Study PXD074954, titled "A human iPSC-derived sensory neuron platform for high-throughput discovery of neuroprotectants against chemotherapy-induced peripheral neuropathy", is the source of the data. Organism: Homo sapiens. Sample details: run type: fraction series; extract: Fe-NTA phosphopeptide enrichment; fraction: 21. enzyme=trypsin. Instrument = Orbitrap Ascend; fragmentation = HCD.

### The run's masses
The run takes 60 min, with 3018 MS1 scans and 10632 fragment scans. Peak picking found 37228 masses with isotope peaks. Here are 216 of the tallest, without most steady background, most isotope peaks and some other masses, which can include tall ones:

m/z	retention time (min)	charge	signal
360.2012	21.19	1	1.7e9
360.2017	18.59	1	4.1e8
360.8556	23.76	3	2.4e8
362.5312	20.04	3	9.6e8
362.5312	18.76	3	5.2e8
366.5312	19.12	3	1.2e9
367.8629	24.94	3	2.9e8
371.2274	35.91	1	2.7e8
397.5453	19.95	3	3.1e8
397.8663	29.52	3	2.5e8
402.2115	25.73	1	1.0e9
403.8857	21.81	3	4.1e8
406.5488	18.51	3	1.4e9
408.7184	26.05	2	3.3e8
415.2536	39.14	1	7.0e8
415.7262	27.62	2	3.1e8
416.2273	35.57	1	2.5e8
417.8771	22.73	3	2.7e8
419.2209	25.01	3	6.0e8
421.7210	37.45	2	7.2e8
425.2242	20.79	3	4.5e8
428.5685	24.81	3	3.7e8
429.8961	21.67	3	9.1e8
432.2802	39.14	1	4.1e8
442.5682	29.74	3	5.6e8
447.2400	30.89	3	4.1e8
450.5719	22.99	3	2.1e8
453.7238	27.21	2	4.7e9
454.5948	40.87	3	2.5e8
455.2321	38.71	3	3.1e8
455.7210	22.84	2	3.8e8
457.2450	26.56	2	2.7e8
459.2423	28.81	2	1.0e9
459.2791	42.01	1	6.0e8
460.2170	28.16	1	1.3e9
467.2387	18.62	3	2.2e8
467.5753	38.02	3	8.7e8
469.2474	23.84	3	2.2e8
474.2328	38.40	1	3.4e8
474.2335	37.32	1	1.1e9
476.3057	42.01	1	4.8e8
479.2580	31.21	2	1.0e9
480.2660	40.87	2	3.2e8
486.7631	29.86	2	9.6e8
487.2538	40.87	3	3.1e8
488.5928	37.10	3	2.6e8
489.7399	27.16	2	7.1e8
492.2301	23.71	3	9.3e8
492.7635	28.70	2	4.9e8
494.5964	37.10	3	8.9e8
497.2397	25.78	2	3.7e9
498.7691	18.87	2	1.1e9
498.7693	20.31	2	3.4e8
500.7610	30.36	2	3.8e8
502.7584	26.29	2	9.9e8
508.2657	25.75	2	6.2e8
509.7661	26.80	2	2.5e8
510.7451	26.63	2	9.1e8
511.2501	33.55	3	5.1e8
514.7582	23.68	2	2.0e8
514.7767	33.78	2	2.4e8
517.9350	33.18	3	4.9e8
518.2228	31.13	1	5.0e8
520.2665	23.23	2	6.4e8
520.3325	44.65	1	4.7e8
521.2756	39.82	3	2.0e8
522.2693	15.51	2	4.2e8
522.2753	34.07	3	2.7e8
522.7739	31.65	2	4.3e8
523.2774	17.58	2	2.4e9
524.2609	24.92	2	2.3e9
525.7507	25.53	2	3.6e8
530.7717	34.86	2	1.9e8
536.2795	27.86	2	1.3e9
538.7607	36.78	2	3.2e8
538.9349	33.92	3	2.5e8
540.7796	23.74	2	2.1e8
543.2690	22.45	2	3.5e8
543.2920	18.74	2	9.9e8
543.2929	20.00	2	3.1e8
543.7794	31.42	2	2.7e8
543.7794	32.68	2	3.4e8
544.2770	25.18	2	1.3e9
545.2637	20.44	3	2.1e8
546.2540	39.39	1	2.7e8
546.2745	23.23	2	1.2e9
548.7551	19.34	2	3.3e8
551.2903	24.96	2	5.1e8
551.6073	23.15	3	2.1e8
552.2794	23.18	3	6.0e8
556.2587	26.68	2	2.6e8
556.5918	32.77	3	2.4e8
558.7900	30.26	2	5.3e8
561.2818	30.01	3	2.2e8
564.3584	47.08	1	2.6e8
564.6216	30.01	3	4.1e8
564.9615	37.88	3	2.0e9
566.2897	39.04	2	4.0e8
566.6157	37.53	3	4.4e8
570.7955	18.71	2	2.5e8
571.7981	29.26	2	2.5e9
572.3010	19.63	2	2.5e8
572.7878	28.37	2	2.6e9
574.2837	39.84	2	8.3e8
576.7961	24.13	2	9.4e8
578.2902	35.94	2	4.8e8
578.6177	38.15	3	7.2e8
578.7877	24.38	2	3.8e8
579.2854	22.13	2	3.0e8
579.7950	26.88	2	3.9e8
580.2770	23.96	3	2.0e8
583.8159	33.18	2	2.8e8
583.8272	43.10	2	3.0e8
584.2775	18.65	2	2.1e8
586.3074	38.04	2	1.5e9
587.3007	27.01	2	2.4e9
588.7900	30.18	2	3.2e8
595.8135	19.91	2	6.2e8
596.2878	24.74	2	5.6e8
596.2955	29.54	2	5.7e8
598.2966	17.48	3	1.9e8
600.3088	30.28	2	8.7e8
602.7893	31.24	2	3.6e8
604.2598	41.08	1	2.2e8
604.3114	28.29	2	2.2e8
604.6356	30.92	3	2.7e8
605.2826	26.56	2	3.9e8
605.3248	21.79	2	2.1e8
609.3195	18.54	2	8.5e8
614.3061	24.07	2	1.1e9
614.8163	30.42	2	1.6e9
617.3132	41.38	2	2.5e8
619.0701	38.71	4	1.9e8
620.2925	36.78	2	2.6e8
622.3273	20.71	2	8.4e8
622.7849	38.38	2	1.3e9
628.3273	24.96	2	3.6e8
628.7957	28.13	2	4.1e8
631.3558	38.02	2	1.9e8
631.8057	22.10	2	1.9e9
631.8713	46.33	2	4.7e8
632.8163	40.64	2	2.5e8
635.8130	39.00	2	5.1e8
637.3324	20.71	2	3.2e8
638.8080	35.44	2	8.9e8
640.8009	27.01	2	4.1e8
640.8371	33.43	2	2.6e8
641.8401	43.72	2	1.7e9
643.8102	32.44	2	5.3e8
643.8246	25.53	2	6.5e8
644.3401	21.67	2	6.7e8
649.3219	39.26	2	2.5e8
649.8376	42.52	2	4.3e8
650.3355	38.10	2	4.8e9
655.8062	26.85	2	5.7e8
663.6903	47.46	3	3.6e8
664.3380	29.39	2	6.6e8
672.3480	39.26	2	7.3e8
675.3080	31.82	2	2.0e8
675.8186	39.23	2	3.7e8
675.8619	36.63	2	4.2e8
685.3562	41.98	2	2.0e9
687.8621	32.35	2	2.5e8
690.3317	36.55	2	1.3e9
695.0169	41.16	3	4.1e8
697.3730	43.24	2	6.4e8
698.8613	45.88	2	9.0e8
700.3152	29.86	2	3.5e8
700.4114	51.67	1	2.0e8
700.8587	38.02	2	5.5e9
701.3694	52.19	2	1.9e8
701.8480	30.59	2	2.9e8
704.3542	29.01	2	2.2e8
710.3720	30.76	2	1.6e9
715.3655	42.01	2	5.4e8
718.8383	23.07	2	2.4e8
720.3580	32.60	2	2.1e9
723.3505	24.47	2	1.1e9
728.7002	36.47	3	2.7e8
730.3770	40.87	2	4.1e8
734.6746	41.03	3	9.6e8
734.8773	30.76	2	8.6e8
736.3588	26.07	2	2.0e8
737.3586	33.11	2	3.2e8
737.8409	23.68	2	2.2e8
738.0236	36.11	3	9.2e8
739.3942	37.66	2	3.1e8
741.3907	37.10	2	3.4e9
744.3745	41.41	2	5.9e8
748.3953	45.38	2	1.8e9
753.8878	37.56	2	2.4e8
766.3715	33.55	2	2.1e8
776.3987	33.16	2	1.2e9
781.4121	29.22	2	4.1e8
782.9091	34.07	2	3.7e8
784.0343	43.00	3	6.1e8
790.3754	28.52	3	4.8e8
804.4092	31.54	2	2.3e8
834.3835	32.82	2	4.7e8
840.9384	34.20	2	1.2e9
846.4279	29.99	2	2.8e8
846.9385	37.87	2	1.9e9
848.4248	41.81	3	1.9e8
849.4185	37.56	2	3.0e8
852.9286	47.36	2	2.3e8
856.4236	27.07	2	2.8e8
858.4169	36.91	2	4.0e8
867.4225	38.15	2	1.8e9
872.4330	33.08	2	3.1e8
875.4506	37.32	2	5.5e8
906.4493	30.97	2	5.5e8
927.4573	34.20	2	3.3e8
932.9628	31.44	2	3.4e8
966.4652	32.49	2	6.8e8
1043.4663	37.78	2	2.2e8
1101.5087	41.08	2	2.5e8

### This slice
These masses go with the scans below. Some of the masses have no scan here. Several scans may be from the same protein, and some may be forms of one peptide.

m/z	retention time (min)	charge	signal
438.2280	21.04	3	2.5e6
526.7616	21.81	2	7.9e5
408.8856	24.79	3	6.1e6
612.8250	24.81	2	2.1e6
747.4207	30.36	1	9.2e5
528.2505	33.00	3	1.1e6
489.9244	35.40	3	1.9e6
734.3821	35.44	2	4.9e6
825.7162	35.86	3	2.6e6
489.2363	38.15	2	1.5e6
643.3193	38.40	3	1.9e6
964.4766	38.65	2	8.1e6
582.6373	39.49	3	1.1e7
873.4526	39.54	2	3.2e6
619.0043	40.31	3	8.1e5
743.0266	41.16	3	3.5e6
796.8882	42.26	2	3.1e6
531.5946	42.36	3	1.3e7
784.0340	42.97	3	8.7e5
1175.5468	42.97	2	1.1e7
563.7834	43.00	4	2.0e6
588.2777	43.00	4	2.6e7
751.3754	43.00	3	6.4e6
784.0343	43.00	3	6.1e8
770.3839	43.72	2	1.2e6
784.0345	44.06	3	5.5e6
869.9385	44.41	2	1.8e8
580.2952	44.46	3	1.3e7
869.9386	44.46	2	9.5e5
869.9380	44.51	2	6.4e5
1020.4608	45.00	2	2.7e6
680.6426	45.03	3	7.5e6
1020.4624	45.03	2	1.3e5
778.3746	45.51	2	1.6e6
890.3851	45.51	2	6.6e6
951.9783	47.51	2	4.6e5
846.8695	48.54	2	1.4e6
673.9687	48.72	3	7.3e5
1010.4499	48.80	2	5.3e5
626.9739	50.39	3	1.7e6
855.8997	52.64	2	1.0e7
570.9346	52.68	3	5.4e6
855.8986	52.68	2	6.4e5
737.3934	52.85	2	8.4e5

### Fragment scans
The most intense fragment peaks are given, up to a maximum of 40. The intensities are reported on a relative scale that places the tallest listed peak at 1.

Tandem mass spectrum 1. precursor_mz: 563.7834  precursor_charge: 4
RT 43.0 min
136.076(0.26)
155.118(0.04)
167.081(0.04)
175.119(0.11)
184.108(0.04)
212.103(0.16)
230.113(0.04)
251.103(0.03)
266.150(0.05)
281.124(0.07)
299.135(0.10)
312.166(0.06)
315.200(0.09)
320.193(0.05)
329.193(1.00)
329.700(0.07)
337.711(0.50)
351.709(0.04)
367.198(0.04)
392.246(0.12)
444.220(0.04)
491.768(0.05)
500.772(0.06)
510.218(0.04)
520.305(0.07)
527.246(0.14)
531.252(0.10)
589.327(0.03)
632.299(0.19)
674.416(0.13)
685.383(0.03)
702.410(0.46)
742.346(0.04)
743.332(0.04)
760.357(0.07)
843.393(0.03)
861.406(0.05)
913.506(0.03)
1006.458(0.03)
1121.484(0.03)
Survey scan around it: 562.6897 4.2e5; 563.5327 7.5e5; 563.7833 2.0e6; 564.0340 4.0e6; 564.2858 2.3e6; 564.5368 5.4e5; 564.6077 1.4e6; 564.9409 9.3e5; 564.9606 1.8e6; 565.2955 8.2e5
Peak labels:
136.08,imm. Y
175.12,y1
184.11,int. PN-CO
212.10,int. PN
230.11,int. TQ
281.12,int. PNS-H2O
299.14,int. PNS
312.17,y3-NH3
329.19,y3
392.25,b1
444.22,y4
520.31,b2
527.25,int. PNSLD
531.25,y5
589.33,b3
632.30,y6
674.42,a4
685.38,b4-NH3
702.41,b4
742.35,y7-H2O
743.33,y7-NH3
760.36,y7
843.39,y8-H2O
861.41,y8
913.51,b6
1006.46,y9-H2O
1121.48,y10-H2O
Candidate sequences:
#1 (tmtpro)-SQS(-h2o)LPNSLDYTQTSDPGR - 0.90
Source protein: Regulator of microtubule dynamics protein 3 (RMDN3, Q96TC7)

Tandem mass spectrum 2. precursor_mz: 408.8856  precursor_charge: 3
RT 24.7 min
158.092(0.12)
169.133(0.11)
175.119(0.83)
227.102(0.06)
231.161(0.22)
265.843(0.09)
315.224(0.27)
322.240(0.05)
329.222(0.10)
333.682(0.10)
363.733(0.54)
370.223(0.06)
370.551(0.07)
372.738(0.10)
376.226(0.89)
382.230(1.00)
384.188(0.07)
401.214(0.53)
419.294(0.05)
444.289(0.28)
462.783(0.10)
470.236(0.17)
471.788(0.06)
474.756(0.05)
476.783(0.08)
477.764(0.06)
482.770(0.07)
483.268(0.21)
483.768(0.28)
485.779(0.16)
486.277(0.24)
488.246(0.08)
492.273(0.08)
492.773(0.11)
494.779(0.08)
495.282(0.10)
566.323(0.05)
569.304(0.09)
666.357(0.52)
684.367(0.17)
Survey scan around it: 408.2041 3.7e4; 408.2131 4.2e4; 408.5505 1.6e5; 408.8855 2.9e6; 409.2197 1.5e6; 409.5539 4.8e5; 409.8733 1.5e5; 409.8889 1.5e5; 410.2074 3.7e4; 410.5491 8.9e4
Peak labels:
158.09,y1-NH3
175.12,y1
227.10,int. PE
231.16,b1++
329.22,b3++
333.68,y6-H3PO4++
363.73,b4-H3PO4++
376.23,parent-H3PO4+++
384.19,y3-NH3
401.21,y3
470.24,y4-H3PO4
476.78,b6-H3PO4++
569.30,y5-H3PO4
666.36,y6-H3PO4
Candidate sequences:
#1 (tmtpro)-RPVS(ph)PER - 0.99
Source protein: DNA-binding death effector domain-containing protein 2 (DEDD2, Q8WXF8)

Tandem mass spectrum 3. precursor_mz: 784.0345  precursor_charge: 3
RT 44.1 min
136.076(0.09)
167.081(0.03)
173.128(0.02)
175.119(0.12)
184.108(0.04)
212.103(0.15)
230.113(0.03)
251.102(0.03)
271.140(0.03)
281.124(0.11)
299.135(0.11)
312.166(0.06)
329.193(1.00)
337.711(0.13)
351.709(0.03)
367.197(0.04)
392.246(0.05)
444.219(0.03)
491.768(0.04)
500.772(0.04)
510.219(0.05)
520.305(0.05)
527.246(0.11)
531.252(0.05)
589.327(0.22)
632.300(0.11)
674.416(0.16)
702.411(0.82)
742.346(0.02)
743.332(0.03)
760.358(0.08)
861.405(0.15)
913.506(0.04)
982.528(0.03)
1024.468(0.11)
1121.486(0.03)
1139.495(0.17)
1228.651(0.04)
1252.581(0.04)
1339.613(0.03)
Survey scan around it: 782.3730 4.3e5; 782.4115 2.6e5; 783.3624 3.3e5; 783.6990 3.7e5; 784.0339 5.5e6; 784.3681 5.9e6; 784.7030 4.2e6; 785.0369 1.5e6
Relative to scan 1, this peptide measures about 97.98 Da heavier. Shared peaks include scan 1's b2, y1, y3, y4, y5, y6, y7 and y8.
Peak labels:
136.08,imm. Y
175.12,y1
184.11,int. PN-CO
212.10,int. PN
230.11,int. TQ
281.12,int. PNS-H2O
299.14,int. PNS
312.17,y3-NH3
329.19,y3
392.25,b1
444.22,y4
520.31,b2
527.25,int. PNSLD
531.25,y5
589.33,b3-H3PO4
632.30,y6
702.41,b4-H3PO4
742.35,y7-H2O
743.33,y7-NH3
760.36,y7
861.41,y8
913.51,b6-H3PO4
1024.47,y9
1121.49,y10-H2O
1139.50,y10
1228.65,b9-H3PO4
1252.58,y11
1339.61,y12
Candidate sequences:
#1 (tmtpro)-SQS(ph)LPNSLDYTQTSDPGR - 0.99
Source protein: Regulator of microtubule dynamics protein 3 (RMDN3, Q96TC7)

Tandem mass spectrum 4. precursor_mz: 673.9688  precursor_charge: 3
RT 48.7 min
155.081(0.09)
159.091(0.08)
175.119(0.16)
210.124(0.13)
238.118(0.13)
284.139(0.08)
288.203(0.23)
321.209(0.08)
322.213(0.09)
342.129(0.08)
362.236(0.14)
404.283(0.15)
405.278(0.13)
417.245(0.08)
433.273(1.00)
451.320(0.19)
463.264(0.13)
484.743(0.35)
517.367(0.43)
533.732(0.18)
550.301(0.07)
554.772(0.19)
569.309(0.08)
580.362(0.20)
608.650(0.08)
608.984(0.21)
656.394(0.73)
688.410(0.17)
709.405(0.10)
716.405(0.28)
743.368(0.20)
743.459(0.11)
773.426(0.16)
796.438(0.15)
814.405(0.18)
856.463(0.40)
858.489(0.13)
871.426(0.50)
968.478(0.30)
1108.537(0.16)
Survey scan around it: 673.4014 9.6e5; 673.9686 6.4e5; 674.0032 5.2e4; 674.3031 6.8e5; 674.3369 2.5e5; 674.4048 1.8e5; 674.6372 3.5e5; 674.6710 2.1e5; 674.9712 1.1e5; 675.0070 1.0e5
Peak labels:
155.08,int. PG
159.09,imm. W
175.12,y1
284.14,int. PW
288.20,y2
362.24,b1
405.28,a2
417.25,y3
433.27,b2
484.74,y9-H3PO4++
533.73,y9++
688.41,a4
716.41,b4
743.37,y6-H3PO4
773.43,b5
814.41,y7-H3PO4
856.46,b6-H3PO4
871.43,y8-H3PO4
968.48,y9-H3PO4
Candidate sequences:
#1 (tmtpro)-GAPWGT(ph)PGAS(ph)QEELR - 0.99
Source protein: Striated muscle preferentially expressed protein kinase (SPEG, Q15772)

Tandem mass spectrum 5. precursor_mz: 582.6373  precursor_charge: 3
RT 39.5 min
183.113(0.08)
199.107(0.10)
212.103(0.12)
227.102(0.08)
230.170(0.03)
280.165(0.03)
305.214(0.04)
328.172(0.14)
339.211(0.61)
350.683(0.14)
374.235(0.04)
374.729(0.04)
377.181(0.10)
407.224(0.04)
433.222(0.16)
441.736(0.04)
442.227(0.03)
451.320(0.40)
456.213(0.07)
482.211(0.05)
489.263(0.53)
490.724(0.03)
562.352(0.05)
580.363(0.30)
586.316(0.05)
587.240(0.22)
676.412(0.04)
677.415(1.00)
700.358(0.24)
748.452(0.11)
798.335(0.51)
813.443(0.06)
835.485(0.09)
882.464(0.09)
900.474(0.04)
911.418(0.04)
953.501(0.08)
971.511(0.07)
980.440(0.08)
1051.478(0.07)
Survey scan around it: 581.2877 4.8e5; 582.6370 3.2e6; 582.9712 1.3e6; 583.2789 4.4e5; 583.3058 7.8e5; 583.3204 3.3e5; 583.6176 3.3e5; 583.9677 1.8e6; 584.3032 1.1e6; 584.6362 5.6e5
Peak labels:
199.11,int. PE-CO
212.10,int. PN
227.10,int. PE
305.21,whole tag
339.21,y3++
374.73,y4++
451.32,y1
489.26,b2-H3PO4
562.35,y2-H2O
580.36,y2
586.32,b3-H3PO4
587.24,b2
677.42,y3
700.36,b4-H3PO4
748.45,y4
798.34,b4
813.44,b5-H3PO4
835.49,y5
900.47,b6-H3PO4
911.42,b5
971.51,b7-H3PO4
980.44,b6-H2O
1051.48,b7-H2O
Candidate sequences:
#1 (tmtpro)-S(ph)DPNLSAPEK(tmtpro) - 0.99
Source protein: Dedicator of cytokinesis protein 4 (DOCK4, Q8N1I0)

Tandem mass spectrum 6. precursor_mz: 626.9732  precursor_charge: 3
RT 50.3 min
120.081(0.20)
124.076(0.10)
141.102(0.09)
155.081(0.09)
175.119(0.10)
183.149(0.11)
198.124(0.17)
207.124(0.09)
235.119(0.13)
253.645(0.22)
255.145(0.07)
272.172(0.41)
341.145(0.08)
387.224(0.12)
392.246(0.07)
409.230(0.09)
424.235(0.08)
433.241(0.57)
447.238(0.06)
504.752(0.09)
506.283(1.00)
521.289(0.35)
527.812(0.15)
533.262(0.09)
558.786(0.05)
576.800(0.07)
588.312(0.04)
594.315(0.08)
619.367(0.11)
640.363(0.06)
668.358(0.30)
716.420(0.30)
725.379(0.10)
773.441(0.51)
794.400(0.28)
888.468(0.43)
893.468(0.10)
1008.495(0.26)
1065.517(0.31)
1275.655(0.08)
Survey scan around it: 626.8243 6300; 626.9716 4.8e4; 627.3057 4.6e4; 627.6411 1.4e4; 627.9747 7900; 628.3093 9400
Peak labels:
120.08,imm. F
155.08,int. GP
175.12,y1
207.12,int. PH-CO
235.12,int. PH
253.65,y4++
255.15,y2-NH3
272.17,y2
387.22,y7++
392.25,b1
409.23,y3
506.28,y4
521.29,b2
594.32,parent-H3PO4+++
619.37,y5
640.36,a3
668.36,b3
716.42,y6
725.38,b4
773.44,y7
794.40,b5-H3PO4
888.47,y8
893.47,b6-H3PO4
1008.50,b7-H3PO4
1065.52,b8-H3PO4
1275.66,b10-H3PO4
Candidate sequences:
#1 (tmtpro)-SEFGS(ph)VDGPLPHPR - 0.99
Source protein: Transport and Golgi organization protein 1 homolog (MIA3, Q5JRA6)

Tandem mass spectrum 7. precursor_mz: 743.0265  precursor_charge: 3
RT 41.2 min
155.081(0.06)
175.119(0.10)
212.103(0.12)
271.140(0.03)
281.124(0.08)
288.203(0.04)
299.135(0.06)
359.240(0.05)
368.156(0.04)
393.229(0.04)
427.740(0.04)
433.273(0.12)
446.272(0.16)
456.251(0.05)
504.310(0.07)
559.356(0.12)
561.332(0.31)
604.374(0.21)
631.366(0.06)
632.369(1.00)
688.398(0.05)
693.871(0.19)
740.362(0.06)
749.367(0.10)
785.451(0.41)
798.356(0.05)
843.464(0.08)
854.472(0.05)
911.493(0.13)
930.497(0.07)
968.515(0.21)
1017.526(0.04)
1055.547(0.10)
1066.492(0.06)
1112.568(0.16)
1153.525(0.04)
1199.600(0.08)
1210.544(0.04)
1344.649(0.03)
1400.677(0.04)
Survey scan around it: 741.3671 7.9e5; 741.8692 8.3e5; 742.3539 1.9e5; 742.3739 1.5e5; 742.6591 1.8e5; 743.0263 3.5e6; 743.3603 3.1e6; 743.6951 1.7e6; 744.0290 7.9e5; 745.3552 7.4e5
Peak labels:
155.08,int. PG
175.12,y1
212.10,int. PGG
288.20,y2
299.14,int. PGGS
359.24,y3
393.23,y7++
427.74,y8-H3PO4++
433.27,b1
446.27,y4
456.25,y9-H3PO4++
504.31,b2
559.36,y5
561.33,b3
604.37,a4
632.37,b4
688.40,y6
749.37,y17-H3PO4++
785.45,y7
798.36,y17++
843.46,b7
854.47,y8-H3PO4
911.49,y9-H3PO4
930.50,b8
968.52,y10-H3PO4
1017.53,b9
1055.55,y11-H3PO4
1066.49,y10
1112.57,y12-H3PO4
1153.53,y11
1199.60,y13-H3PO4
1210.54,y12
1344.65,b14-H3PO4
1400.68,y16-H3PO4
Candidate sequences:
#1 (tmtpro)-QAGAPGGSSGSGGS(ph)PELSALR - 0.99
Source protein: Angiomotin-like protein 2 (AMOTL2, Q9Y2J4)

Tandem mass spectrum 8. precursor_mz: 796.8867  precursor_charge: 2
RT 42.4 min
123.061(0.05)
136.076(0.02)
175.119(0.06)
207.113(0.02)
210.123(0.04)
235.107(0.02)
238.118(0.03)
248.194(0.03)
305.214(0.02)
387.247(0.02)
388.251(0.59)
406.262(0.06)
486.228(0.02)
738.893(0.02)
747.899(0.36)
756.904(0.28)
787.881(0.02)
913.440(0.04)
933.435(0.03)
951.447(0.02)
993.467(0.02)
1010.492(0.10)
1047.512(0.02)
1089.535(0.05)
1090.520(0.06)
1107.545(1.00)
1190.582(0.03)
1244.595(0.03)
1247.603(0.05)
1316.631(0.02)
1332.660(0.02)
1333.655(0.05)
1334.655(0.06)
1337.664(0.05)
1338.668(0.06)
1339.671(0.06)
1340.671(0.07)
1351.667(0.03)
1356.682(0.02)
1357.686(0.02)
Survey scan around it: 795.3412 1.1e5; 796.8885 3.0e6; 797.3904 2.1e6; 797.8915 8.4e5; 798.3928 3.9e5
Peak labels:
136.08,imm. Y
175.12,y1
305.21,whole tag
486.23,b1
747.90,parent-H3PO4++
787.88,parent-H2O++
913.44,y7
993.47,y8-NH3
1010.49,y8
1089.54,y9-H2O
1090.52,y9-NH3
1107.55,y9
Candidate sequences:
#1 (tmtpro)-T(ph)PPPYSVYER - 0.90
Source protein: Dedicator of cytokinesis protein 4 (DOCK4, Q8N1I0)

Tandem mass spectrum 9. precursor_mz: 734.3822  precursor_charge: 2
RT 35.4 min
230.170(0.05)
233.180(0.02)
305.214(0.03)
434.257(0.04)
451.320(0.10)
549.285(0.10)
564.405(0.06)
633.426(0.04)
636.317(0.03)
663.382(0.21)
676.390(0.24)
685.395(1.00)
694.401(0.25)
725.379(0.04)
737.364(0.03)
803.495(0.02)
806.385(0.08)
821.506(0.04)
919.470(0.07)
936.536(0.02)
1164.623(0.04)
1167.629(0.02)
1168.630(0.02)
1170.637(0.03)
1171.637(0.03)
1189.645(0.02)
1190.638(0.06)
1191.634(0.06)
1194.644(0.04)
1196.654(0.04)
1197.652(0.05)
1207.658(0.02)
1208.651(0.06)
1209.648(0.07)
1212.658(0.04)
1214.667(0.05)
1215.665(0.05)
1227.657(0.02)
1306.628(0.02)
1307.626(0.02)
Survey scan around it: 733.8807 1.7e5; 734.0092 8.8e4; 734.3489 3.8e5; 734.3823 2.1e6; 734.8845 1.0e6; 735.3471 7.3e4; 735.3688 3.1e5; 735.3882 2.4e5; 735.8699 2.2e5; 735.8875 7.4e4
Peak labels:
305.21,whole tag
434.26,b1
451.32,y1
549.29,b2
564.41,y2
633.43,y3-H3PO4
636.32,b3
685.40,parent-H3PO4++
725.38,parent-H2O++
737.36,b4
806.39,b5-H3PO4
821.51,y5-H3PO4
936.54,y6-H3PO4
Candidate sequences:
#1 (tmtpro)-EDSTS(ph)IK(tmtpro) - 0.98
Source protein: Oxidation resistance protein 1 (OXR1, Q8N573)

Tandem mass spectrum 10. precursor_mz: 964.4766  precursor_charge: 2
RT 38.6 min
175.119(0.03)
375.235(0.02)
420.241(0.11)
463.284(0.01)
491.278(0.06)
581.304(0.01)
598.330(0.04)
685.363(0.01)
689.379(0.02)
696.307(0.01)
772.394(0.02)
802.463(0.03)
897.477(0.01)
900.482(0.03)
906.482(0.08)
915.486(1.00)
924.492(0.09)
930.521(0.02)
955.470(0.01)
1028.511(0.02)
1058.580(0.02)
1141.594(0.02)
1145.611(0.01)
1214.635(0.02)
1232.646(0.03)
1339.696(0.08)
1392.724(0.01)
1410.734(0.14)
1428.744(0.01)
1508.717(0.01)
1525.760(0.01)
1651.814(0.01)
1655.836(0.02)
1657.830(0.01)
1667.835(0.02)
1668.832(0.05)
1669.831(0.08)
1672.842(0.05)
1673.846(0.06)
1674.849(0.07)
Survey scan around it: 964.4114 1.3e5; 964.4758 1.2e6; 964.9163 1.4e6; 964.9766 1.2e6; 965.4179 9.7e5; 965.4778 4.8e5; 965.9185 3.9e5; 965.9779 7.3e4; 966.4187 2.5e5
Peak labels:
175.12,y1
375.24,y3
420.24,b1
463.28,a2
491.28,b2
598.33,y6-H3PO4
685.36,y7-H3PO4
689.38,b4
696.31,y6
772.39,y8-H3PO4
802.46,b5
915.49,parent-H3PO4++
930.52,b6
955.47,parent-H2O++
1028.51,y10-H3PO4
1058.58,b7
1141.59,y11-H3PO4
1145.61,b8
1214.64,b9-H2O
1232.65,b9
1339.70,y13-H3PO4
1410.73,y14-H3PO4
1508.72,y14
Candidate sequences:
#1 (tmtpro)-DAPTIQQSSPGS(ph)SLR - 0.95
#2 (tmtpro)-DAPTIQQSSPGSS(ph)LR - 0.05
Too few site-determining ions to place the modification firmly.
Source protein: Sialidase-3 (NEU3, Q9UQ49)

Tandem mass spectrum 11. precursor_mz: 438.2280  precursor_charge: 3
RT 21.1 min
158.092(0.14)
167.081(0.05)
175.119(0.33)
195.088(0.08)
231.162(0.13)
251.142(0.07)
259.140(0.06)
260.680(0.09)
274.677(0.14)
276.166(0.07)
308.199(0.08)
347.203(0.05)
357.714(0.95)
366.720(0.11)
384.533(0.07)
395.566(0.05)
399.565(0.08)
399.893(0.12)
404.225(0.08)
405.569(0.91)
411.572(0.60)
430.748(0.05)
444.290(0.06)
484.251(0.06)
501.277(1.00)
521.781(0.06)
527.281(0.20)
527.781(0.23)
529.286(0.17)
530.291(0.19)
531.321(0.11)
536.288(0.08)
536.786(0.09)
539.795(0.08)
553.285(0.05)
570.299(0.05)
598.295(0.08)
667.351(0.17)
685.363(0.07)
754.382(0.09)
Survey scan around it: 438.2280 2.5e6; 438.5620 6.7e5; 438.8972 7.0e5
Peak labels:
158.09,y1-NH3
175.12,y1
231.16,b1++
251.14,y5++
259.14,y2-NH3
274.68,b2++
276.17,y2
347.20,y3
357.71,b4-H3PO4++
404.23,y4
405.57,parent-H3PO4+++
484.25,y5-NH3
501.28,y5
531.32,b2-NH3
570.30,y6-H3PO4
667.35,y7-H3PO4
754.38,y8-H3PO4
Candidate sequences:
#1 (tmtpro)-RSPS(ph)PGATR - 0.99
Source protein: Striated muscle preferentially expressed protein kinase (SPEG, Q15772)

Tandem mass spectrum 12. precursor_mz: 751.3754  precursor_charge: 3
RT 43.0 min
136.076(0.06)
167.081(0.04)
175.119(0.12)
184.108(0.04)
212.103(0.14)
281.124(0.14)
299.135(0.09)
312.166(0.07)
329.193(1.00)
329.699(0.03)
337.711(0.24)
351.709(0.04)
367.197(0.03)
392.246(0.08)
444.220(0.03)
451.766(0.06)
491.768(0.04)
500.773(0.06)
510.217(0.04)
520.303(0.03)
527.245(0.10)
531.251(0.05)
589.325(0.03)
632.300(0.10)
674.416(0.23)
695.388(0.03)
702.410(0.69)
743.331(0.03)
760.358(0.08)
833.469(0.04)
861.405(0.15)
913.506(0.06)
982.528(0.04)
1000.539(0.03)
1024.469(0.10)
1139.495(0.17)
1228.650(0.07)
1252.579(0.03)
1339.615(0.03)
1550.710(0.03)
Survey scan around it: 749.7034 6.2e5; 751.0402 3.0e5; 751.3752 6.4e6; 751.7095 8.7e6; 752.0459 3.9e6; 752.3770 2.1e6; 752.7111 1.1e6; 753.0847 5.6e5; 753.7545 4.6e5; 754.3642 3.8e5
Same neutral mass as scan 1, in a different charge state and at about the same time. Shared peaks include that scan's b6, y1, y3, y4, y5, y6, y7 and y8.
Peak labels:
136.08,imm. Y
175.12,y1
184.11,int. PN-CO
212.10,int. PN
281.12,int. PNS-H2O
299.14,int. PNS
312.17,y3-NH3
329.19,y3
392.25,b1
444.22,y4
520.30,b2
527.25,int. PNSLD
531.25,y5
589.33,b3
632.30,y6
674.42,a4
702.41,b4
743.33,y7-NH3
760.36,y7
861.41,y8
913.51,b6
982.53,b7-H2O
1000.54,b7
1024.47,y9
1139.50,y10
1228.65,b9
1252.58,y11
1339.62,y12
1550.71,y14
Candidate sequences:
#1 (tmtpro)-SQS(-h2o)LPNSLDYTQTSDPGR - 0.90
Source protein: Regulator of microtubule dynamics protein 3 (RMDN3, Q96TC7)

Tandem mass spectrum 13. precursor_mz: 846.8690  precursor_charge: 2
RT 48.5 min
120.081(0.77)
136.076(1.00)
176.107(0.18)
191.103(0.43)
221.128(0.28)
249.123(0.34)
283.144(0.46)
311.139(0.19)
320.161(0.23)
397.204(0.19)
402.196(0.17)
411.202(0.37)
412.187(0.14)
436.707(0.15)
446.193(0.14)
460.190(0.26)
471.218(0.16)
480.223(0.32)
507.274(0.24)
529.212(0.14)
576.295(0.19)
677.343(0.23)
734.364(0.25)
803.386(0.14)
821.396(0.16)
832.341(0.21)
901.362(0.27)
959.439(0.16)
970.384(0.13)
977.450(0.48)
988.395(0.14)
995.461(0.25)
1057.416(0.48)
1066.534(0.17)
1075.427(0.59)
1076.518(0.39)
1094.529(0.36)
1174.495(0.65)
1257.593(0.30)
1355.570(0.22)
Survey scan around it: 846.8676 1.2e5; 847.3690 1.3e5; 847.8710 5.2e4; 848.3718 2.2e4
Peak labels:
120.08,imm. F
136.08,imm. Y
191.10,y2
221.13,int. FT-CO
249.12,int. FT
283.14,int. YF-CO
311.14,int. YF
320.16,y3-H2O
412.19,int. YFT
507.27,b2
576.30,b3-H3PO4
677.34,b4-H3PO4
734.36,b5-H3PO4
821.40,b6-H3PO4
832.34,b5
901.36,b6-H2O
988.40,b7-H2O
995.46,b8-H3PO4
1075.43,b8-H2O
1094.53,b9-H3PO4
1174.50,b9-H2O
1257.59,b10-H3PO4
1355.57,b10
Candidate sequences:
#1 (tmtpro)-SDS(ph)TGSSSVYFTA - 0.90
#2 (tmtpro)-SDST(ph)GSSSVYFTA - 0.05
Too few site-determining ions to place the modification firmly.
Source protein: Regulator of microtubule dynamics protein 3 (RMDN3, Q96TC7)

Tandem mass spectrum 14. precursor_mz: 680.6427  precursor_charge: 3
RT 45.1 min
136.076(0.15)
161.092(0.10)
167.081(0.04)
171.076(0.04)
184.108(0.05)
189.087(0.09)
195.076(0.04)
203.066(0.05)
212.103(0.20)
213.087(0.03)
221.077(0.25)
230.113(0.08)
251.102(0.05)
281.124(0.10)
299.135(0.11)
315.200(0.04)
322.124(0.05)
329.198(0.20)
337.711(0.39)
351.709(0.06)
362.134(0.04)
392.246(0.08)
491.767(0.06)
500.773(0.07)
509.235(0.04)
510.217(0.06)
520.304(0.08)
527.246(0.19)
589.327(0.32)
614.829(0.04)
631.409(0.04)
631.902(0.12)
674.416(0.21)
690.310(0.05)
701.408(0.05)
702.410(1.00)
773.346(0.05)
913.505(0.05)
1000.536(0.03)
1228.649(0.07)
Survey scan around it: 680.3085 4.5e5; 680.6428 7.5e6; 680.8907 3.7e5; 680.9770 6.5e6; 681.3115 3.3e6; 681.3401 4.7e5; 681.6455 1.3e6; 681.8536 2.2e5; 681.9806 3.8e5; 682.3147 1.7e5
Relative to scan 3, the neutral mass is about 310.18 Da lighter. The peaks in common include scan 3's b1 and b2. Shifted by that mass: scan 3's y5 to 221.08 (y2 here), y6 to 322.12 (y3 here).
Peak labels:
136.08,imm. Y
161.09,int. TS-CO
171.08,int. TS-H2O
184.11,int. PN-CO
189.09,int. TS
203.07,y2-H2O
212.10,int. PN
221.08,y2
230.11,int. TQ
281.12,int. PNS-H2O
299.14,int. PNS
322.12,y3
392.25,b1
520.30,b2
527.25,int. PNSLD
589.33,b3-H3PO4
690.31,int. PNSLDY
702.41,b4-H3PO4
913.51,b6-H3PO4
1000.54,b7-H3PO4
1228.65,b9-H3PO4
Candidate sequences:
#1 (tmtpro)-SQS(ph)LPNSLDYTQTSD - 0.99
Source protein: Regulator of microtubule dynamics protein 3 (RMDN3, Q96TC7)

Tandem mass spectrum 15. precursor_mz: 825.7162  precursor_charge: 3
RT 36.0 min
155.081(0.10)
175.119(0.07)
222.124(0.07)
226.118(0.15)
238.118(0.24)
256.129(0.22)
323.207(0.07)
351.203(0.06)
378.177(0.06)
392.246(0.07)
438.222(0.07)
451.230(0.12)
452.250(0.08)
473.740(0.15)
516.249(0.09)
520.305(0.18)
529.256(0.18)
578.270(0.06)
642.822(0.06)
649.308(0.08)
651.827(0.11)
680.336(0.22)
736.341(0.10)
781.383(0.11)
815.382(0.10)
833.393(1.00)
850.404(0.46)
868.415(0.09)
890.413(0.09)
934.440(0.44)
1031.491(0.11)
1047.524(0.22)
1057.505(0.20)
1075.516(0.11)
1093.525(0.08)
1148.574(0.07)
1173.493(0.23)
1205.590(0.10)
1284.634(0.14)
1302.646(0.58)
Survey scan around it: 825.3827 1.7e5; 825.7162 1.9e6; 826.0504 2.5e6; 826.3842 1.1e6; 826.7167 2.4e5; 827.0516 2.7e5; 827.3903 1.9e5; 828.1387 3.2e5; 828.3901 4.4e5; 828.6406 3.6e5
Peak labels:
155.08,int. PG
175.12,y1
226.12,int. PQ
238.12,int. PGT-H2O
256.13,int. PGT
392.25,b1
520.31,b2
578.27,y5
642.82,y13-H2O++
649.31,y6
651.83,y13++
680.34,b3
736.34,y7
781.38,b4
815.38,y8-H2O
833.39,y8
850.40,b5-H3PO4
934.44,y9
1047.52,y10
1075.52,b7-H3PO4
1148.57,y11
1173.49,b7
1205.59,y12
1284.63,y13-H2O
1302.65,y13
Candidate sequences:
#1 (tmtpro)-SQC(cam)TS(ph)PQPGTITPSASGC(cam)VR - 0.98
Source protein: Storkhead-box protein 2 (STOX2, Q9P2F5)

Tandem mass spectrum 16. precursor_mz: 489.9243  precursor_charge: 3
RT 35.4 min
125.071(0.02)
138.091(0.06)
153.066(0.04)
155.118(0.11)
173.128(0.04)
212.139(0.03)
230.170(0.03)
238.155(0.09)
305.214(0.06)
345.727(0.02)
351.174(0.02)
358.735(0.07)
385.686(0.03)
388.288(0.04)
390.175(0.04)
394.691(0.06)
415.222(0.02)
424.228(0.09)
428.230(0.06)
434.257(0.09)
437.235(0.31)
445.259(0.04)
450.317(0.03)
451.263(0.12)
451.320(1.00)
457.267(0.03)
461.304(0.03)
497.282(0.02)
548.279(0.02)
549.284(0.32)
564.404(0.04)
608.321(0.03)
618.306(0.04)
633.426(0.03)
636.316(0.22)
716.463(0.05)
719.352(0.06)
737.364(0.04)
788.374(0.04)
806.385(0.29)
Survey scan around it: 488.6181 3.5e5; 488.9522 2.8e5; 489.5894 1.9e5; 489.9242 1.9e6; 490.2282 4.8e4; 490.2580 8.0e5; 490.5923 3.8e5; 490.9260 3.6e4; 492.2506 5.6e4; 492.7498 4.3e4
The same neutral mass as scan 9, in a different charge state and at about the same time. Shared peaks include that scan's b1, b2, b3, b4, y1 and y2.
Peak labels:
305.21,whole tag
434.26,b1
451.32,y1
457.27,parent-H3PO4+++
549.28,b2
564.40,y2
608.32,a3
618.31,b3-H2O
633.43,y3-H3PO4
636.32,b3
719.35,b4-H2O
737.36,b4
806.39,b5-H3PO4
Candidate sequences:
#1 (tmtpro)-EDSTS(ph)IK(tmtpro) - 0.95
Source protein: Oxidation resistance protein 1 (OXR1, Q8N573)

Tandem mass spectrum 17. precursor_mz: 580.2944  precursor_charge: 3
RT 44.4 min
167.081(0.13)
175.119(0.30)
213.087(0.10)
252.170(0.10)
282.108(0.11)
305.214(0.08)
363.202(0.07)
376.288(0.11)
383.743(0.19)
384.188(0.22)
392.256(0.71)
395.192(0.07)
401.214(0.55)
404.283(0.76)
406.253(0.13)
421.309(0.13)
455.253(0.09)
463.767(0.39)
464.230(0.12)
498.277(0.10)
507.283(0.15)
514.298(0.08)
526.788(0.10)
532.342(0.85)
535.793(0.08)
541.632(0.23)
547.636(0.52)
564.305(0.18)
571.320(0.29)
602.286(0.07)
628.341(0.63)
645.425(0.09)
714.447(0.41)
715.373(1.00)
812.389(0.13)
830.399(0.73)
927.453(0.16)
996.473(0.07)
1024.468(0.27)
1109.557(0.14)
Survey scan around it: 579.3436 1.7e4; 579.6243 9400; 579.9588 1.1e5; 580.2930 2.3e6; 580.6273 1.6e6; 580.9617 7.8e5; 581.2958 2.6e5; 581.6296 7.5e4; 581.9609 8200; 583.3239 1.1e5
Peak labels:
175.12,y1
213.09,int. PD
305.21,whole tag
376.29,a1
384.19,y3-NH3
401.21,y3
404.28,b1
464.23,y9++
514.30,y4
532.34,b2
547.64,parent-H3PO4+++
571.32,y5
628.34,y6
645.43,b3
714.45,b4-H3PO4
715.37,y7
812.39,y8-H2O
830.40,y8
927.45,y9
996.47,y10-H3PO4
1109.56,y11-H3PO4
Candidate sequences:
#1 (tmtpro)-VQIS(ph)PDSGGLPER - 0.99
Source protein: Far upstream element-binding protein 2 (KHSRP, Q92945)

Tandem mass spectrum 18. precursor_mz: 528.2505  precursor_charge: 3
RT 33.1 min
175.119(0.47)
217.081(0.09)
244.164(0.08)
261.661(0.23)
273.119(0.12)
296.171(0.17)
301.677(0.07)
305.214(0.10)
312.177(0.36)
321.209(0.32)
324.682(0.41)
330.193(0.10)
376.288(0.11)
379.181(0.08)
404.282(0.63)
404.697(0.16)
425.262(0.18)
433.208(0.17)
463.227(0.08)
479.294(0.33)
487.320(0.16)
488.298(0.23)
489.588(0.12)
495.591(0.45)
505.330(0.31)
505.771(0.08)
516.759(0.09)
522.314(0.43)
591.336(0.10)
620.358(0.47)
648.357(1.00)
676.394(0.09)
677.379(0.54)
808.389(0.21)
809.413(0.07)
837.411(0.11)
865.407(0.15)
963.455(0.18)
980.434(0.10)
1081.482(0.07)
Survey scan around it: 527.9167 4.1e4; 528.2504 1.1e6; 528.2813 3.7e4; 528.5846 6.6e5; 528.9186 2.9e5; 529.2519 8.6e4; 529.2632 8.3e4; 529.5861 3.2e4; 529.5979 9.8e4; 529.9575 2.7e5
Peak labels:
175.12,y1
217.08,int. TD
261.66,y4++
296.17,y5-H3PO4++
305.21,whole tag
312.18,y2
324.68,y6-H3PO4++
376.29,a1
404.28,b1
404.70,y7-H3PO4++
425.26,y3
433.21,y8-H3PO4++
487.32,b2-H2O
495.59,parent-H3PO4+++
505.33,b2
522.31,y4
591.34,y5-H3PO4
620.36,b3
648.36,y6-H3PO4
677.38,b4
808.39,y7-H3PO4
809.41,a5
837.41,b5
865.41,y8-H3PO4
963.46,b7-H3PO4
980.43,y9-H3PO4
1081.48,y10-H3PO4
Candidate sequences:
#1 (tmtpro)-VTDGC(cam)GS(ph)PLHR - 0.99
Source protein: Sterile alpha motif domain-containing protein 14 (SAMD14, Q8IZD0)

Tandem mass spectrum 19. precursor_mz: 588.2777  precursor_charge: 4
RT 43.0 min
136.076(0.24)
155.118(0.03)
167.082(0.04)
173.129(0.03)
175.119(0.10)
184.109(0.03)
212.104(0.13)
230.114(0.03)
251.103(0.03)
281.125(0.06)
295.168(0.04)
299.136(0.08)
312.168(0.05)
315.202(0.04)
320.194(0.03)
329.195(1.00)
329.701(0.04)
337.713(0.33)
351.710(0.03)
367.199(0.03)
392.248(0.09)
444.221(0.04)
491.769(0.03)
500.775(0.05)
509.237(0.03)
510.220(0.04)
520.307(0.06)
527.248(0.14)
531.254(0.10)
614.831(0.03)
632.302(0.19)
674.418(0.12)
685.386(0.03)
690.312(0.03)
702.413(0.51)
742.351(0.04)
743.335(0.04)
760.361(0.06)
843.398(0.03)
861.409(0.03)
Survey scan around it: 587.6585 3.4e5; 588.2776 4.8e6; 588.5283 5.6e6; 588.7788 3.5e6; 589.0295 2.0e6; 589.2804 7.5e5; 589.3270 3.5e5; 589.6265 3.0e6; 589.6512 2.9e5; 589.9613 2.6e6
The same neutral mass as scan 3, at another charge. Recurring here: scan 3's b2, y1, y3, y4, y5, y6, y7 and y8.
Peak labels:
136.08,imm. Y
175.12,y1
184.11,int. PN-CO
212.10,int. PN
230.11,int. TQ
281.13,int. PNS-H2O
299.14,int. PNS
312.17,y3-NH3
329.20,y3
392.25,b1
444.22,y4
520.31,b2
527.25,int. PNSLD
531.25,y5
632.30,y6
690.31,int. PNSLDY
702.41,b4-H3PO4
742.35,y7-H2O
743.34,y7-NH3
760.36,y7
843.40,y8-H2O
861.41,y8
Candidate sequences:
#1 (tmtpro)-SQS(ph)LPNSLDYTQTSDPGR - 0.98
Source protein: Regulator of microtubule dynamics protein 3 (RMDN3, Q96TC7)

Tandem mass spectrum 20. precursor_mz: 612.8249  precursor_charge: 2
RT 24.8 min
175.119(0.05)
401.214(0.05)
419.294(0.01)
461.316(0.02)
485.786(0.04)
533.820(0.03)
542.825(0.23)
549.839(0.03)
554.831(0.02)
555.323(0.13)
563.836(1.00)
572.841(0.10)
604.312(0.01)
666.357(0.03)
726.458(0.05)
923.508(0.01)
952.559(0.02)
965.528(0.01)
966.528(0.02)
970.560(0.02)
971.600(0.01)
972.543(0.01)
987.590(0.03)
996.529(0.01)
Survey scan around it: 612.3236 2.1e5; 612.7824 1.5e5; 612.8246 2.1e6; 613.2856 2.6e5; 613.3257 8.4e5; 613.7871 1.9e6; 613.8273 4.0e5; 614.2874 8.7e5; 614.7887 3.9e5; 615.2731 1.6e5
Peak labels:
175.12,y1
401.21,y3
461.32,b1
563.84,parent-H3PO4++
604.31,parent-NH3++
666.36,y6-H3PO4
726.46,b4-H3PO4
952.56,b6-H3PO4
Candidate sequences:
#1 (tmtpro)-RPVS(ph)PER - 0.95
Source protein: DNA-binding death effector domain-containing protein 2 (DEDD2, Q8WXF8)

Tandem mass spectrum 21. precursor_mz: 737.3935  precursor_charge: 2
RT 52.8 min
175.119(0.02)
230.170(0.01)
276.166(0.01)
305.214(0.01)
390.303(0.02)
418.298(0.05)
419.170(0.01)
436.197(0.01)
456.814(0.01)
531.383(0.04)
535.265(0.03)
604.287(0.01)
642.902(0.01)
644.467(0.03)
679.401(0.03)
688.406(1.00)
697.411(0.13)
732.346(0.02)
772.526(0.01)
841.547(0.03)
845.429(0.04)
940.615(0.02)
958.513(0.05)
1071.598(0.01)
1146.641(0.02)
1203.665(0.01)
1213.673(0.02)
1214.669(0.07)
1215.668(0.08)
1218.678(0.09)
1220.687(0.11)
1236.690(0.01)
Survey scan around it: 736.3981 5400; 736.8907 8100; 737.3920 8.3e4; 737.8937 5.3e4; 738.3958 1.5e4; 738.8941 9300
Peak labels:
175.12,y1
276.17,y2
305.21,whole tag
390.30,a1
418.30,b1
419.17,y3-NH3
436.20,y3
531.38,b2
535.27,y4
604.29,y5-H3PO4
644.47,b3
688.41,parent-H3PO4++
732.35,y6-H3PO4
772.53,b4
841.55,b5-H3PO4
845.43,y7-H3PO4
940.62,b6-H3PO4
958.51,y8-H3PO4
Candidate sequences:
#1 (tmtpro)-LILQS(ph)VC(cam)TR - 0.99
Source protein: Integrin beta-8 (ITGB8, P26012)

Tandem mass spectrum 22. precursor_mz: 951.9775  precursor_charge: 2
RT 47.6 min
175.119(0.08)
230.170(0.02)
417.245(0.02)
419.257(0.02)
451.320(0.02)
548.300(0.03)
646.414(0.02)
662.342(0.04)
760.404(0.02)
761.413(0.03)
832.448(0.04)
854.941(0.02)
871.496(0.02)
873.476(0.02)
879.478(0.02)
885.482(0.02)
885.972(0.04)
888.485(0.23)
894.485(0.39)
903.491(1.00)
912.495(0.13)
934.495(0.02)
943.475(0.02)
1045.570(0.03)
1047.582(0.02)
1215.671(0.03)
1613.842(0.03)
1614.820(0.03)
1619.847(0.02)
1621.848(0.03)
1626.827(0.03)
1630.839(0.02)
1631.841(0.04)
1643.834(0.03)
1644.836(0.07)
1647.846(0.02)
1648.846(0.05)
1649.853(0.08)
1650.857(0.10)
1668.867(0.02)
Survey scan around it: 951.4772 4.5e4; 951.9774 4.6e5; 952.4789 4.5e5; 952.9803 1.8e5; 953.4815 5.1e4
Peak labels:
175.12,y1
417.25,y3
419.26,b1
548.30,b2
662.34,b3
761.41,b4
832.45,b5
Candidate sequences:
#1 (tmtpro)-NENVAT(ph)LSVSSLER - 0.30
#2 (tmtpro)-NENVATLS(ph)VSSLER - 0.20
#3 (tmtpro)-NENVATLSVSS(ph)LER - 0.20
#4 (tmtpro)-NENVATLSVS(ph)SLER - 0.20
Too few site-determining ions to place the modification firmly.
Source protein: Adhesion G protein-coupled receptor B1 (ADGRB1, O14514)

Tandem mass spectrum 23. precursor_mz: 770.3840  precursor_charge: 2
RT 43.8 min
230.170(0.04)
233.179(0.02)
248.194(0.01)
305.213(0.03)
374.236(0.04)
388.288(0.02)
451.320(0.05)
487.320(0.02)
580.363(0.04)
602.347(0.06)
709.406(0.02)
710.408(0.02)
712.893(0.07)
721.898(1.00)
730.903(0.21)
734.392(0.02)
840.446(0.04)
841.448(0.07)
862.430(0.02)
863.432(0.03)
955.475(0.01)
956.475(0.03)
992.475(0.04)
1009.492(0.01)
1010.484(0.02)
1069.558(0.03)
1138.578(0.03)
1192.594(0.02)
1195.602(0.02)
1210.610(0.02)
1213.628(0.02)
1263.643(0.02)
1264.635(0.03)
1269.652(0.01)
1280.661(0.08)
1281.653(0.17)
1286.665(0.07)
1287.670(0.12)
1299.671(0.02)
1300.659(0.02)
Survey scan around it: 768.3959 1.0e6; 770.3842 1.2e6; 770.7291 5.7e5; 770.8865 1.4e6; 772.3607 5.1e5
Peak labels:
305.21,whole tag
451.32,y1
487.32,b2-H3PO4
580.36,y2
602.35,b3-H3PO4
709.41,y3
840.45,y4
862.43,b5-H3PO4
955.48,y5
Candidate sequences:
#1 (tmtpro)-S(ph)LDMEEK(tmtpro) - 0.90
Source protein: Band 4.1-like protein 1 (EPB41L1, Q9H4G0)

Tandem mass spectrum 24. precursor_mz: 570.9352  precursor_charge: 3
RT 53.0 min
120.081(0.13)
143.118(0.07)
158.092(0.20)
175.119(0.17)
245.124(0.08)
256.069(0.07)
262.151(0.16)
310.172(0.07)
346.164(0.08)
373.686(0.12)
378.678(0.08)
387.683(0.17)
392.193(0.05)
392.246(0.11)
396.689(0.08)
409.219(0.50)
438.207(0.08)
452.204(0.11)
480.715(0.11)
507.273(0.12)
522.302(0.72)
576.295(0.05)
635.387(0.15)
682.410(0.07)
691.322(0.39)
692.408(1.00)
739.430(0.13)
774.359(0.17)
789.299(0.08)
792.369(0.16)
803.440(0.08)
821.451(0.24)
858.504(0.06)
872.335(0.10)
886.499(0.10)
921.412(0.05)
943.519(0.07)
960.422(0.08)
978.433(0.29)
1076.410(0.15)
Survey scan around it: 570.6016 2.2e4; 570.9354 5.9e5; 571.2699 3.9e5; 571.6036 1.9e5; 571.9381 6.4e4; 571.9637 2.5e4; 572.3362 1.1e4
Peak labels:
120.08,imm. F
158.09,y1-NH3
175.12,y1
245.12,y2-NH3
262.15,y2
392.19,y3-NH3
392.25,b1
409.22,y3
507.27,b2
522.30,y4
576.30,b3-H3PO4
635.39,y5
691.32,b4-H3PO4
692.41,y6
789.30,b4
792.37,b5-H3PO4
803.44,y7-H2O
821.45,y7
872.34,b5-H2O
921.41,b6-H3PO4
978.43,b7-H3PO4
1076.41,b7
Candidate sequences:
#1 (tmtpro)-SDS(ph)DTEGLLFSR - 0.99
Source protein: Band 4.1-like protein 1 (EPB41L1, Q9H4G0)

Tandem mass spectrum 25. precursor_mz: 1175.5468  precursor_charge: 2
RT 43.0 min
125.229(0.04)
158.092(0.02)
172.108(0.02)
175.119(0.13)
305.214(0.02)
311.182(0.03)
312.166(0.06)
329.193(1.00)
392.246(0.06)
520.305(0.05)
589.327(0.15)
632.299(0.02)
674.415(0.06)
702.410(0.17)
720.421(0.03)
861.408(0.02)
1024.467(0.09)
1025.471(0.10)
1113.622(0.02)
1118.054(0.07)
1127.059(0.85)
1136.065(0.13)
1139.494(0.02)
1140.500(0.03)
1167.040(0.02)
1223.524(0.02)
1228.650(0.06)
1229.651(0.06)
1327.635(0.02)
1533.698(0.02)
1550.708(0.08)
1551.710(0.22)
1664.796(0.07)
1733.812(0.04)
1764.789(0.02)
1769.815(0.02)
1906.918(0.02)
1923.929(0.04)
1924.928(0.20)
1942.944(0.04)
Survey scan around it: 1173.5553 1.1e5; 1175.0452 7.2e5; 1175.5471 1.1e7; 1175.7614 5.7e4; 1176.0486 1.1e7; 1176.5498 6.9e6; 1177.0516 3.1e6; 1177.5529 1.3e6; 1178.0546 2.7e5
The same neutral mass as scan 3, in a different charge state. Recurring here: that scan's b1, b2, y1, y3, y6, y8, y9 and y10.
Peak labels:
158.09,y1-NH3
175.12,y1
305.21,whole tag
311.18,y3-H2O
312.17,y3-NH3
329.19,y3
392.25,b1
520.31,b2
589.33,b3-H3PO4
632.30,y6
702.41,b4-H3PO4
861.41,y8
1024.47,y9
1025.47,y9 M+1
1113.62,b8-H3PO4
1139.49,y10
1140.50,y10 M+1
1167.04,parent-NH3++
1228.65,b9-H3PO4
1229.65,b9-H3PO4 M+1
1550.71,y14
1923.93,b15-H3PO4
Candidate sequences:
#1 (tmtpro)-SQS(ph)LPNSLDYTQTSDPGR - 0.98
Source protein: Regulator of microtubule dynamics protein 3 (RMDN3, Q96TC7)

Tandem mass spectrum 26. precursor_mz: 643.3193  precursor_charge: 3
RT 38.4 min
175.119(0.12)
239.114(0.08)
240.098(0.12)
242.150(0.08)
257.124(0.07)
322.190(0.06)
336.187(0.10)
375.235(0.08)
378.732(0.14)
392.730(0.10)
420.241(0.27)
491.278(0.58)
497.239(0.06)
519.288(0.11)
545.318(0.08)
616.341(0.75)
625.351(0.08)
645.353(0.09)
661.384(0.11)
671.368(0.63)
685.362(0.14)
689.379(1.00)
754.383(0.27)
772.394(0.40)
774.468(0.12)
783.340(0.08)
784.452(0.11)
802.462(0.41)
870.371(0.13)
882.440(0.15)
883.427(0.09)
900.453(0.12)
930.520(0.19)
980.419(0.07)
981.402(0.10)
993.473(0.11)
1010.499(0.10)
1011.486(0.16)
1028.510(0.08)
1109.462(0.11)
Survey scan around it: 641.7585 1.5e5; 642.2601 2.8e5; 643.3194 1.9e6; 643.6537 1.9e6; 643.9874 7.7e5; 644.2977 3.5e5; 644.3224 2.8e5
The same neutral mass as scan 10, in a different charge state and at about the same time. A modification may sit on another residue here, which would move the fragments between the two sites. Recurring here: that scan's b1, b2, b4, b5, b6, y1 and y3.
Peak labels:
175.12,y1
242.15,int. IQ
257.12,int. QQ
375.24,y3
420.24,b1
491.28,b2
519.29,y5
616.34,y6
661.38,a4
671.37,b4-H2O
685.36,y7-H3PO4
689.38,b4
772.39,y8-H3PO4
774.47,a5
783.34,y7
784.45,b5-H2O
802.46,b5
870.37,y8
900.45,y9-H3PO4
930.52,b6
980.42,y9-H2O
981.40,y9-NH3
1028.51,y10-H3PO4
1109.46,y10-NH3
Candidate sequences:
#1 (tmtpro)-DAPTIQQSS(ph)PGSSLR - 0.99
Source protein: Sialidase-3 (NEU3, Q9UQ49)

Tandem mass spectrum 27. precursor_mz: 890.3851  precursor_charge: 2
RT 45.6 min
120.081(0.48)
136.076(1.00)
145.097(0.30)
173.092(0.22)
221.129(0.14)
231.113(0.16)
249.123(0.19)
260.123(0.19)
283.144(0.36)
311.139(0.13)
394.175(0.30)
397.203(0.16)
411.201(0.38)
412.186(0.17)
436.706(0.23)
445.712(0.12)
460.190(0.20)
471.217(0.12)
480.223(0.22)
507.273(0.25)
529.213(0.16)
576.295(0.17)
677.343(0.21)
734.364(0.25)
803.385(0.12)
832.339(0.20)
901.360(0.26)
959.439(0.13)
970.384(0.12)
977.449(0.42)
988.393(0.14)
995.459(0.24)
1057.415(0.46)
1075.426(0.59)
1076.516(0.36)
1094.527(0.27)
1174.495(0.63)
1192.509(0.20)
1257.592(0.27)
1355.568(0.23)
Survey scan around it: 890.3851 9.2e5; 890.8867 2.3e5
Against scan 13, this peptide measures about 87.03 Da heavier. Shared peaks include that scan's b2, b5 and b10.
Peak labels:
120.08,imm. F
136.08,imm. Y
145.10,int. TA-CO
173.09,int. TA
221.13,int. FT-CO
231.11,int. FT-H2O
249.12,int. FT
260.12,y3-H2O
283.14,int. YF-CO
311.14,int. YF
394.18,int. YFT-H2O
412.19,int. YFT
507.27,b2
576.30,b3-H3PO4
677.34,b4-H3PO4
734.36,b5-H3PO4
832.34,b5
901.36,b6-H2O
988.39,b7-H2O
995.46,b8-H3PO4
1075.43,b8-H2O
1094.53,b9-H3PO4
1174.50,b9-H2O
1192.51,b9
1257.59,b10-H3PO4
1355.57,b10
Candidate sequences:
#1 (tmtpro)-SDS(ph)TGSSSVYFTAS - 0.90
#2 (tmtpro)-SDST(ph)GSSSVYFTAS - 0.05
Too few site-determining ions to place the modification firmly.
Source protein: Regulator of microtubule dynamics protein 3 (RMDN3, Q96TC7)

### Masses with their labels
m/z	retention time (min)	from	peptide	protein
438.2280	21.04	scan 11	(tmtpro)-RSPS(ph)PGATR	SPEG
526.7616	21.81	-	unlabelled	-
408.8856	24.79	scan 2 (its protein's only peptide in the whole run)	(tmtpro)-RPVS(ph)PER	DEDD2 (rests on one peptide)
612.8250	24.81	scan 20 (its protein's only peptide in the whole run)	(tmtpro)-RPVS(ph)PER	DEDD2 (rests on one peptide)
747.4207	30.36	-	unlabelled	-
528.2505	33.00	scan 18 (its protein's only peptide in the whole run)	(tmtpro)-VTDGC(cam)GS(ph)PLHR	SAMD14 (rests on one peptide)
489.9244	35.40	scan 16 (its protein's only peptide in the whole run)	(tmtpro)-EDSTS(ph)IK(tmtpro)	OXR1 (rests on one peptide)
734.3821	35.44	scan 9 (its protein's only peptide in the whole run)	(tmtpro)-EDSTS(ph)IK(tmtpro)	OXR1 (rests on one peptide)
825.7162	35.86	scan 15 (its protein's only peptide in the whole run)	(tmtpro)-SQC(cam)TS(ph)PQPGTITPSASGC(cam)VR	STOX2 (rests on one peptide)
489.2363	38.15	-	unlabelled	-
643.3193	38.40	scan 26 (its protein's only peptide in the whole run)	(tmtpro)-DAPTIQQSS(ph)PGSSLR	NEU3 (rests on one peptide)
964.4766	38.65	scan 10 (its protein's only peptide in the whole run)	(tmtpro)-DAPTIQQSSPGS(ph)SLR (site uncertain)	NEU3 (rests on one peptide)
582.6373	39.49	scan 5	(tmtpro)-S(ph)DPNLSAPEK(tmtpro)	DOCK4
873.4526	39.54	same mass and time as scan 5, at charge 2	(tmtpro)-S(ph)DPNLSAPEK(tmtpro)	DOCK4
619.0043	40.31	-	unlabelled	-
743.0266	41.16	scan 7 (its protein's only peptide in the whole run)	(tmtpro)-QAGAPGGSSGSGGS(ph)PELSALR	AMOTL2 (rests on one peptide)
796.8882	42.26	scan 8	(tmtpro)-T(ph)PPPYSVYER	DOCK4
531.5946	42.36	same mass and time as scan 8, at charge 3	(tmtpro)-T(ph)PPPYSVYER	DOCK4
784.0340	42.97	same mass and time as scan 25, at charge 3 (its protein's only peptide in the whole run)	(tmtpro)-SQS(ph)LPNSLDYTQTSDPGR	RMDN3 (rests on one peptide)
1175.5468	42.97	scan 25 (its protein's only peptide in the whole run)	(tmtpro)-SQS(ph)LPNSLDYTQTSDPGR	RMDN3 (rests on one peptide)
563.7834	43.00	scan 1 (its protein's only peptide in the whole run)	(tmtpro)-SQS(-h2o)LPNSLDYTQTSDPGR	RMDN3 (rests on one peptide)
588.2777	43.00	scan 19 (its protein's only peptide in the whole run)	(tmtpro)-SQS(ph)LPNSLDYTQTSDPGR	RMDN3 (rests on one peptide)
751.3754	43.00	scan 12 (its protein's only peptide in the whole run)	(tmtpro)-SQS(-h2o)LPNSLDYTQTSDPGR	RMDN3 (rests on one peptide)
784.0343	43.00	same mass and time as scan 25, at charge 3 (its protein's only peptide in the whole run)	(tmtpro)-SQS(ph)LPNSLDYTQTSDPGR	RMDN3 (rests on one peptide)
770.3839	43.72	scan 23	(tmtpro)-S(ph)LDMEEK(tmtpro)	EPB41L1
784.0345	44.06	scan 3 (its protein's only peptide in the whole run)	(tmtpro)-SQS(ph)LPNSLDYTQTSDPGR	RMDN3 (rests on one peptide)
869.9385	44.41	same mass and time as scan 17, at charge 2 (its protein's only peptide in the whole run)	(tmtpro)-VQIS(ph)PDSGGLPER	KHSRP (rests on one peptide)
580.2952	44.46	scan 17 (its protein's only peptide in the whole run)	(tmtpro)-VQIS(ph)PDSGGLPER	KHSRP (rests on one peptide)
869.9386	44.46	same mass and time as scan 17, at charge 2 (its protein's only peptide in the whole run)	(tmtpro)-VQIS(ph)PDSGGLPER	KHSRP (rests on one peptide)
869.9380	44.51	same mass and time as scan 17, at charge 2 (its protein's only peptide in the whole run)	(tmtpro)-VQIS(ph)PDSGGLPER	KHSRP (rests on one peptide)
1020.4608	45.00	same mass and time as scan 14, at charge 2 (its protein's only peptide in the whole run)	(tmtpro)-SQS(ph)LPNSLDYTQTSD	RMDN3 (rests on one peptide)
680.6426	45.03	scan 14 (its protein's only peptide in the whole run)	(tmtpro)-SQS(ph)LPNSLDYTQTSD	RMDN3 (rests on one peptide)
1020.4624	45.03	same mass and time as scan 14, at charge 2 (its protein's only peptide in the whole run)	(tmtpro)-SQS(ph)LPNSLDYTQTSD	RMDN3 (rests on one peptide)
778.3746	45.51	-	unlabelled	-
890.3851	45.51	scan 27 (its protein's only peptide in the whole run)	(tmtpro)-SDS(ph)TGSSSVYFTAS (site uncertain)	RMDN3 (rests on one peptide)
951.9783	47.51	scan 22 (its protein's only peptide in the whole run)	(tmtpro)-NENVAT(ph)LSVSSLER (site uncertain)	ADGRB1 (rests on one peptide)
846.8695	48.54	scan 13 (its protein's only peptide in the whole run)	(tmtpro)-SDS(ph)TGSSSVYFTA (site uncertain)	RMDN3 (rests on one peptide)
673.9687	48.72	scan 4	(tmtpro)-GAPWGT(ph)PGAS(ph)QEELR	SPEG
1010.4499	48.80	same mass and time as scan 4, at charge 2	(tmtpro)-GAPWGT(ph)PGAS(ph)QEELR	SPEG
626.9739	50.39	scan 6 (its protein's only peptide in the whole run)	(tmtpro)-SEFGS(ph)VDGPLPHPR	MIA3 (rests on one peptide)
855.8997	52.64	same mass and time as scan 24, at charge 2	(tmtpro)-SDS(ph)DTEGLLFSR	EPB41L1
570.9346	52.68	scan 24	(tmtpro)-SDS(ph)DTEGLLFSR	EPB41L1
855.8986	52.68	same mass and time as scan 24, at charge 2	(tmtpro)-SDS(ph)DTEGLLFSR	EPB41L1
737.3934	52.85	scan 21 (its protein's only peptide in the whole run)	(tmtpro)-LILQS(ph)VC(cam)TR	ITGB8 (rests on one peptide)

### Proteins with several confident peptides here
- Scans 1, 3, 12, 13, 14, 19, 25 and 27: 4 peptides of Regulator of microtubule dynamics protein 3 (RMDN3, Q96TC7). These scans cover residues 44-61 and 149-162 of its 470 residues.
- Scans 4 and 11: 2 peptides of Striated muscle preferentially expressed protein kinase (SPEG, Q15772). These scans cover residues 444-458 and 2044-2052 of its 3267 residues.
- Scans 5 and 8: 2 peptides of Dedicator of cytokinesis protein 4 (DOCK4, Q8N1I0). These scans cover residues 1750-1759 and 1899-1908 of its 1966 residues.
- Scans 23 and 24: 2 peptides of Band 4.1-like protein 1 (EPB41L1, Q9H4G0). These scans cover residues 60-66 and 648-659 of its 881 residues.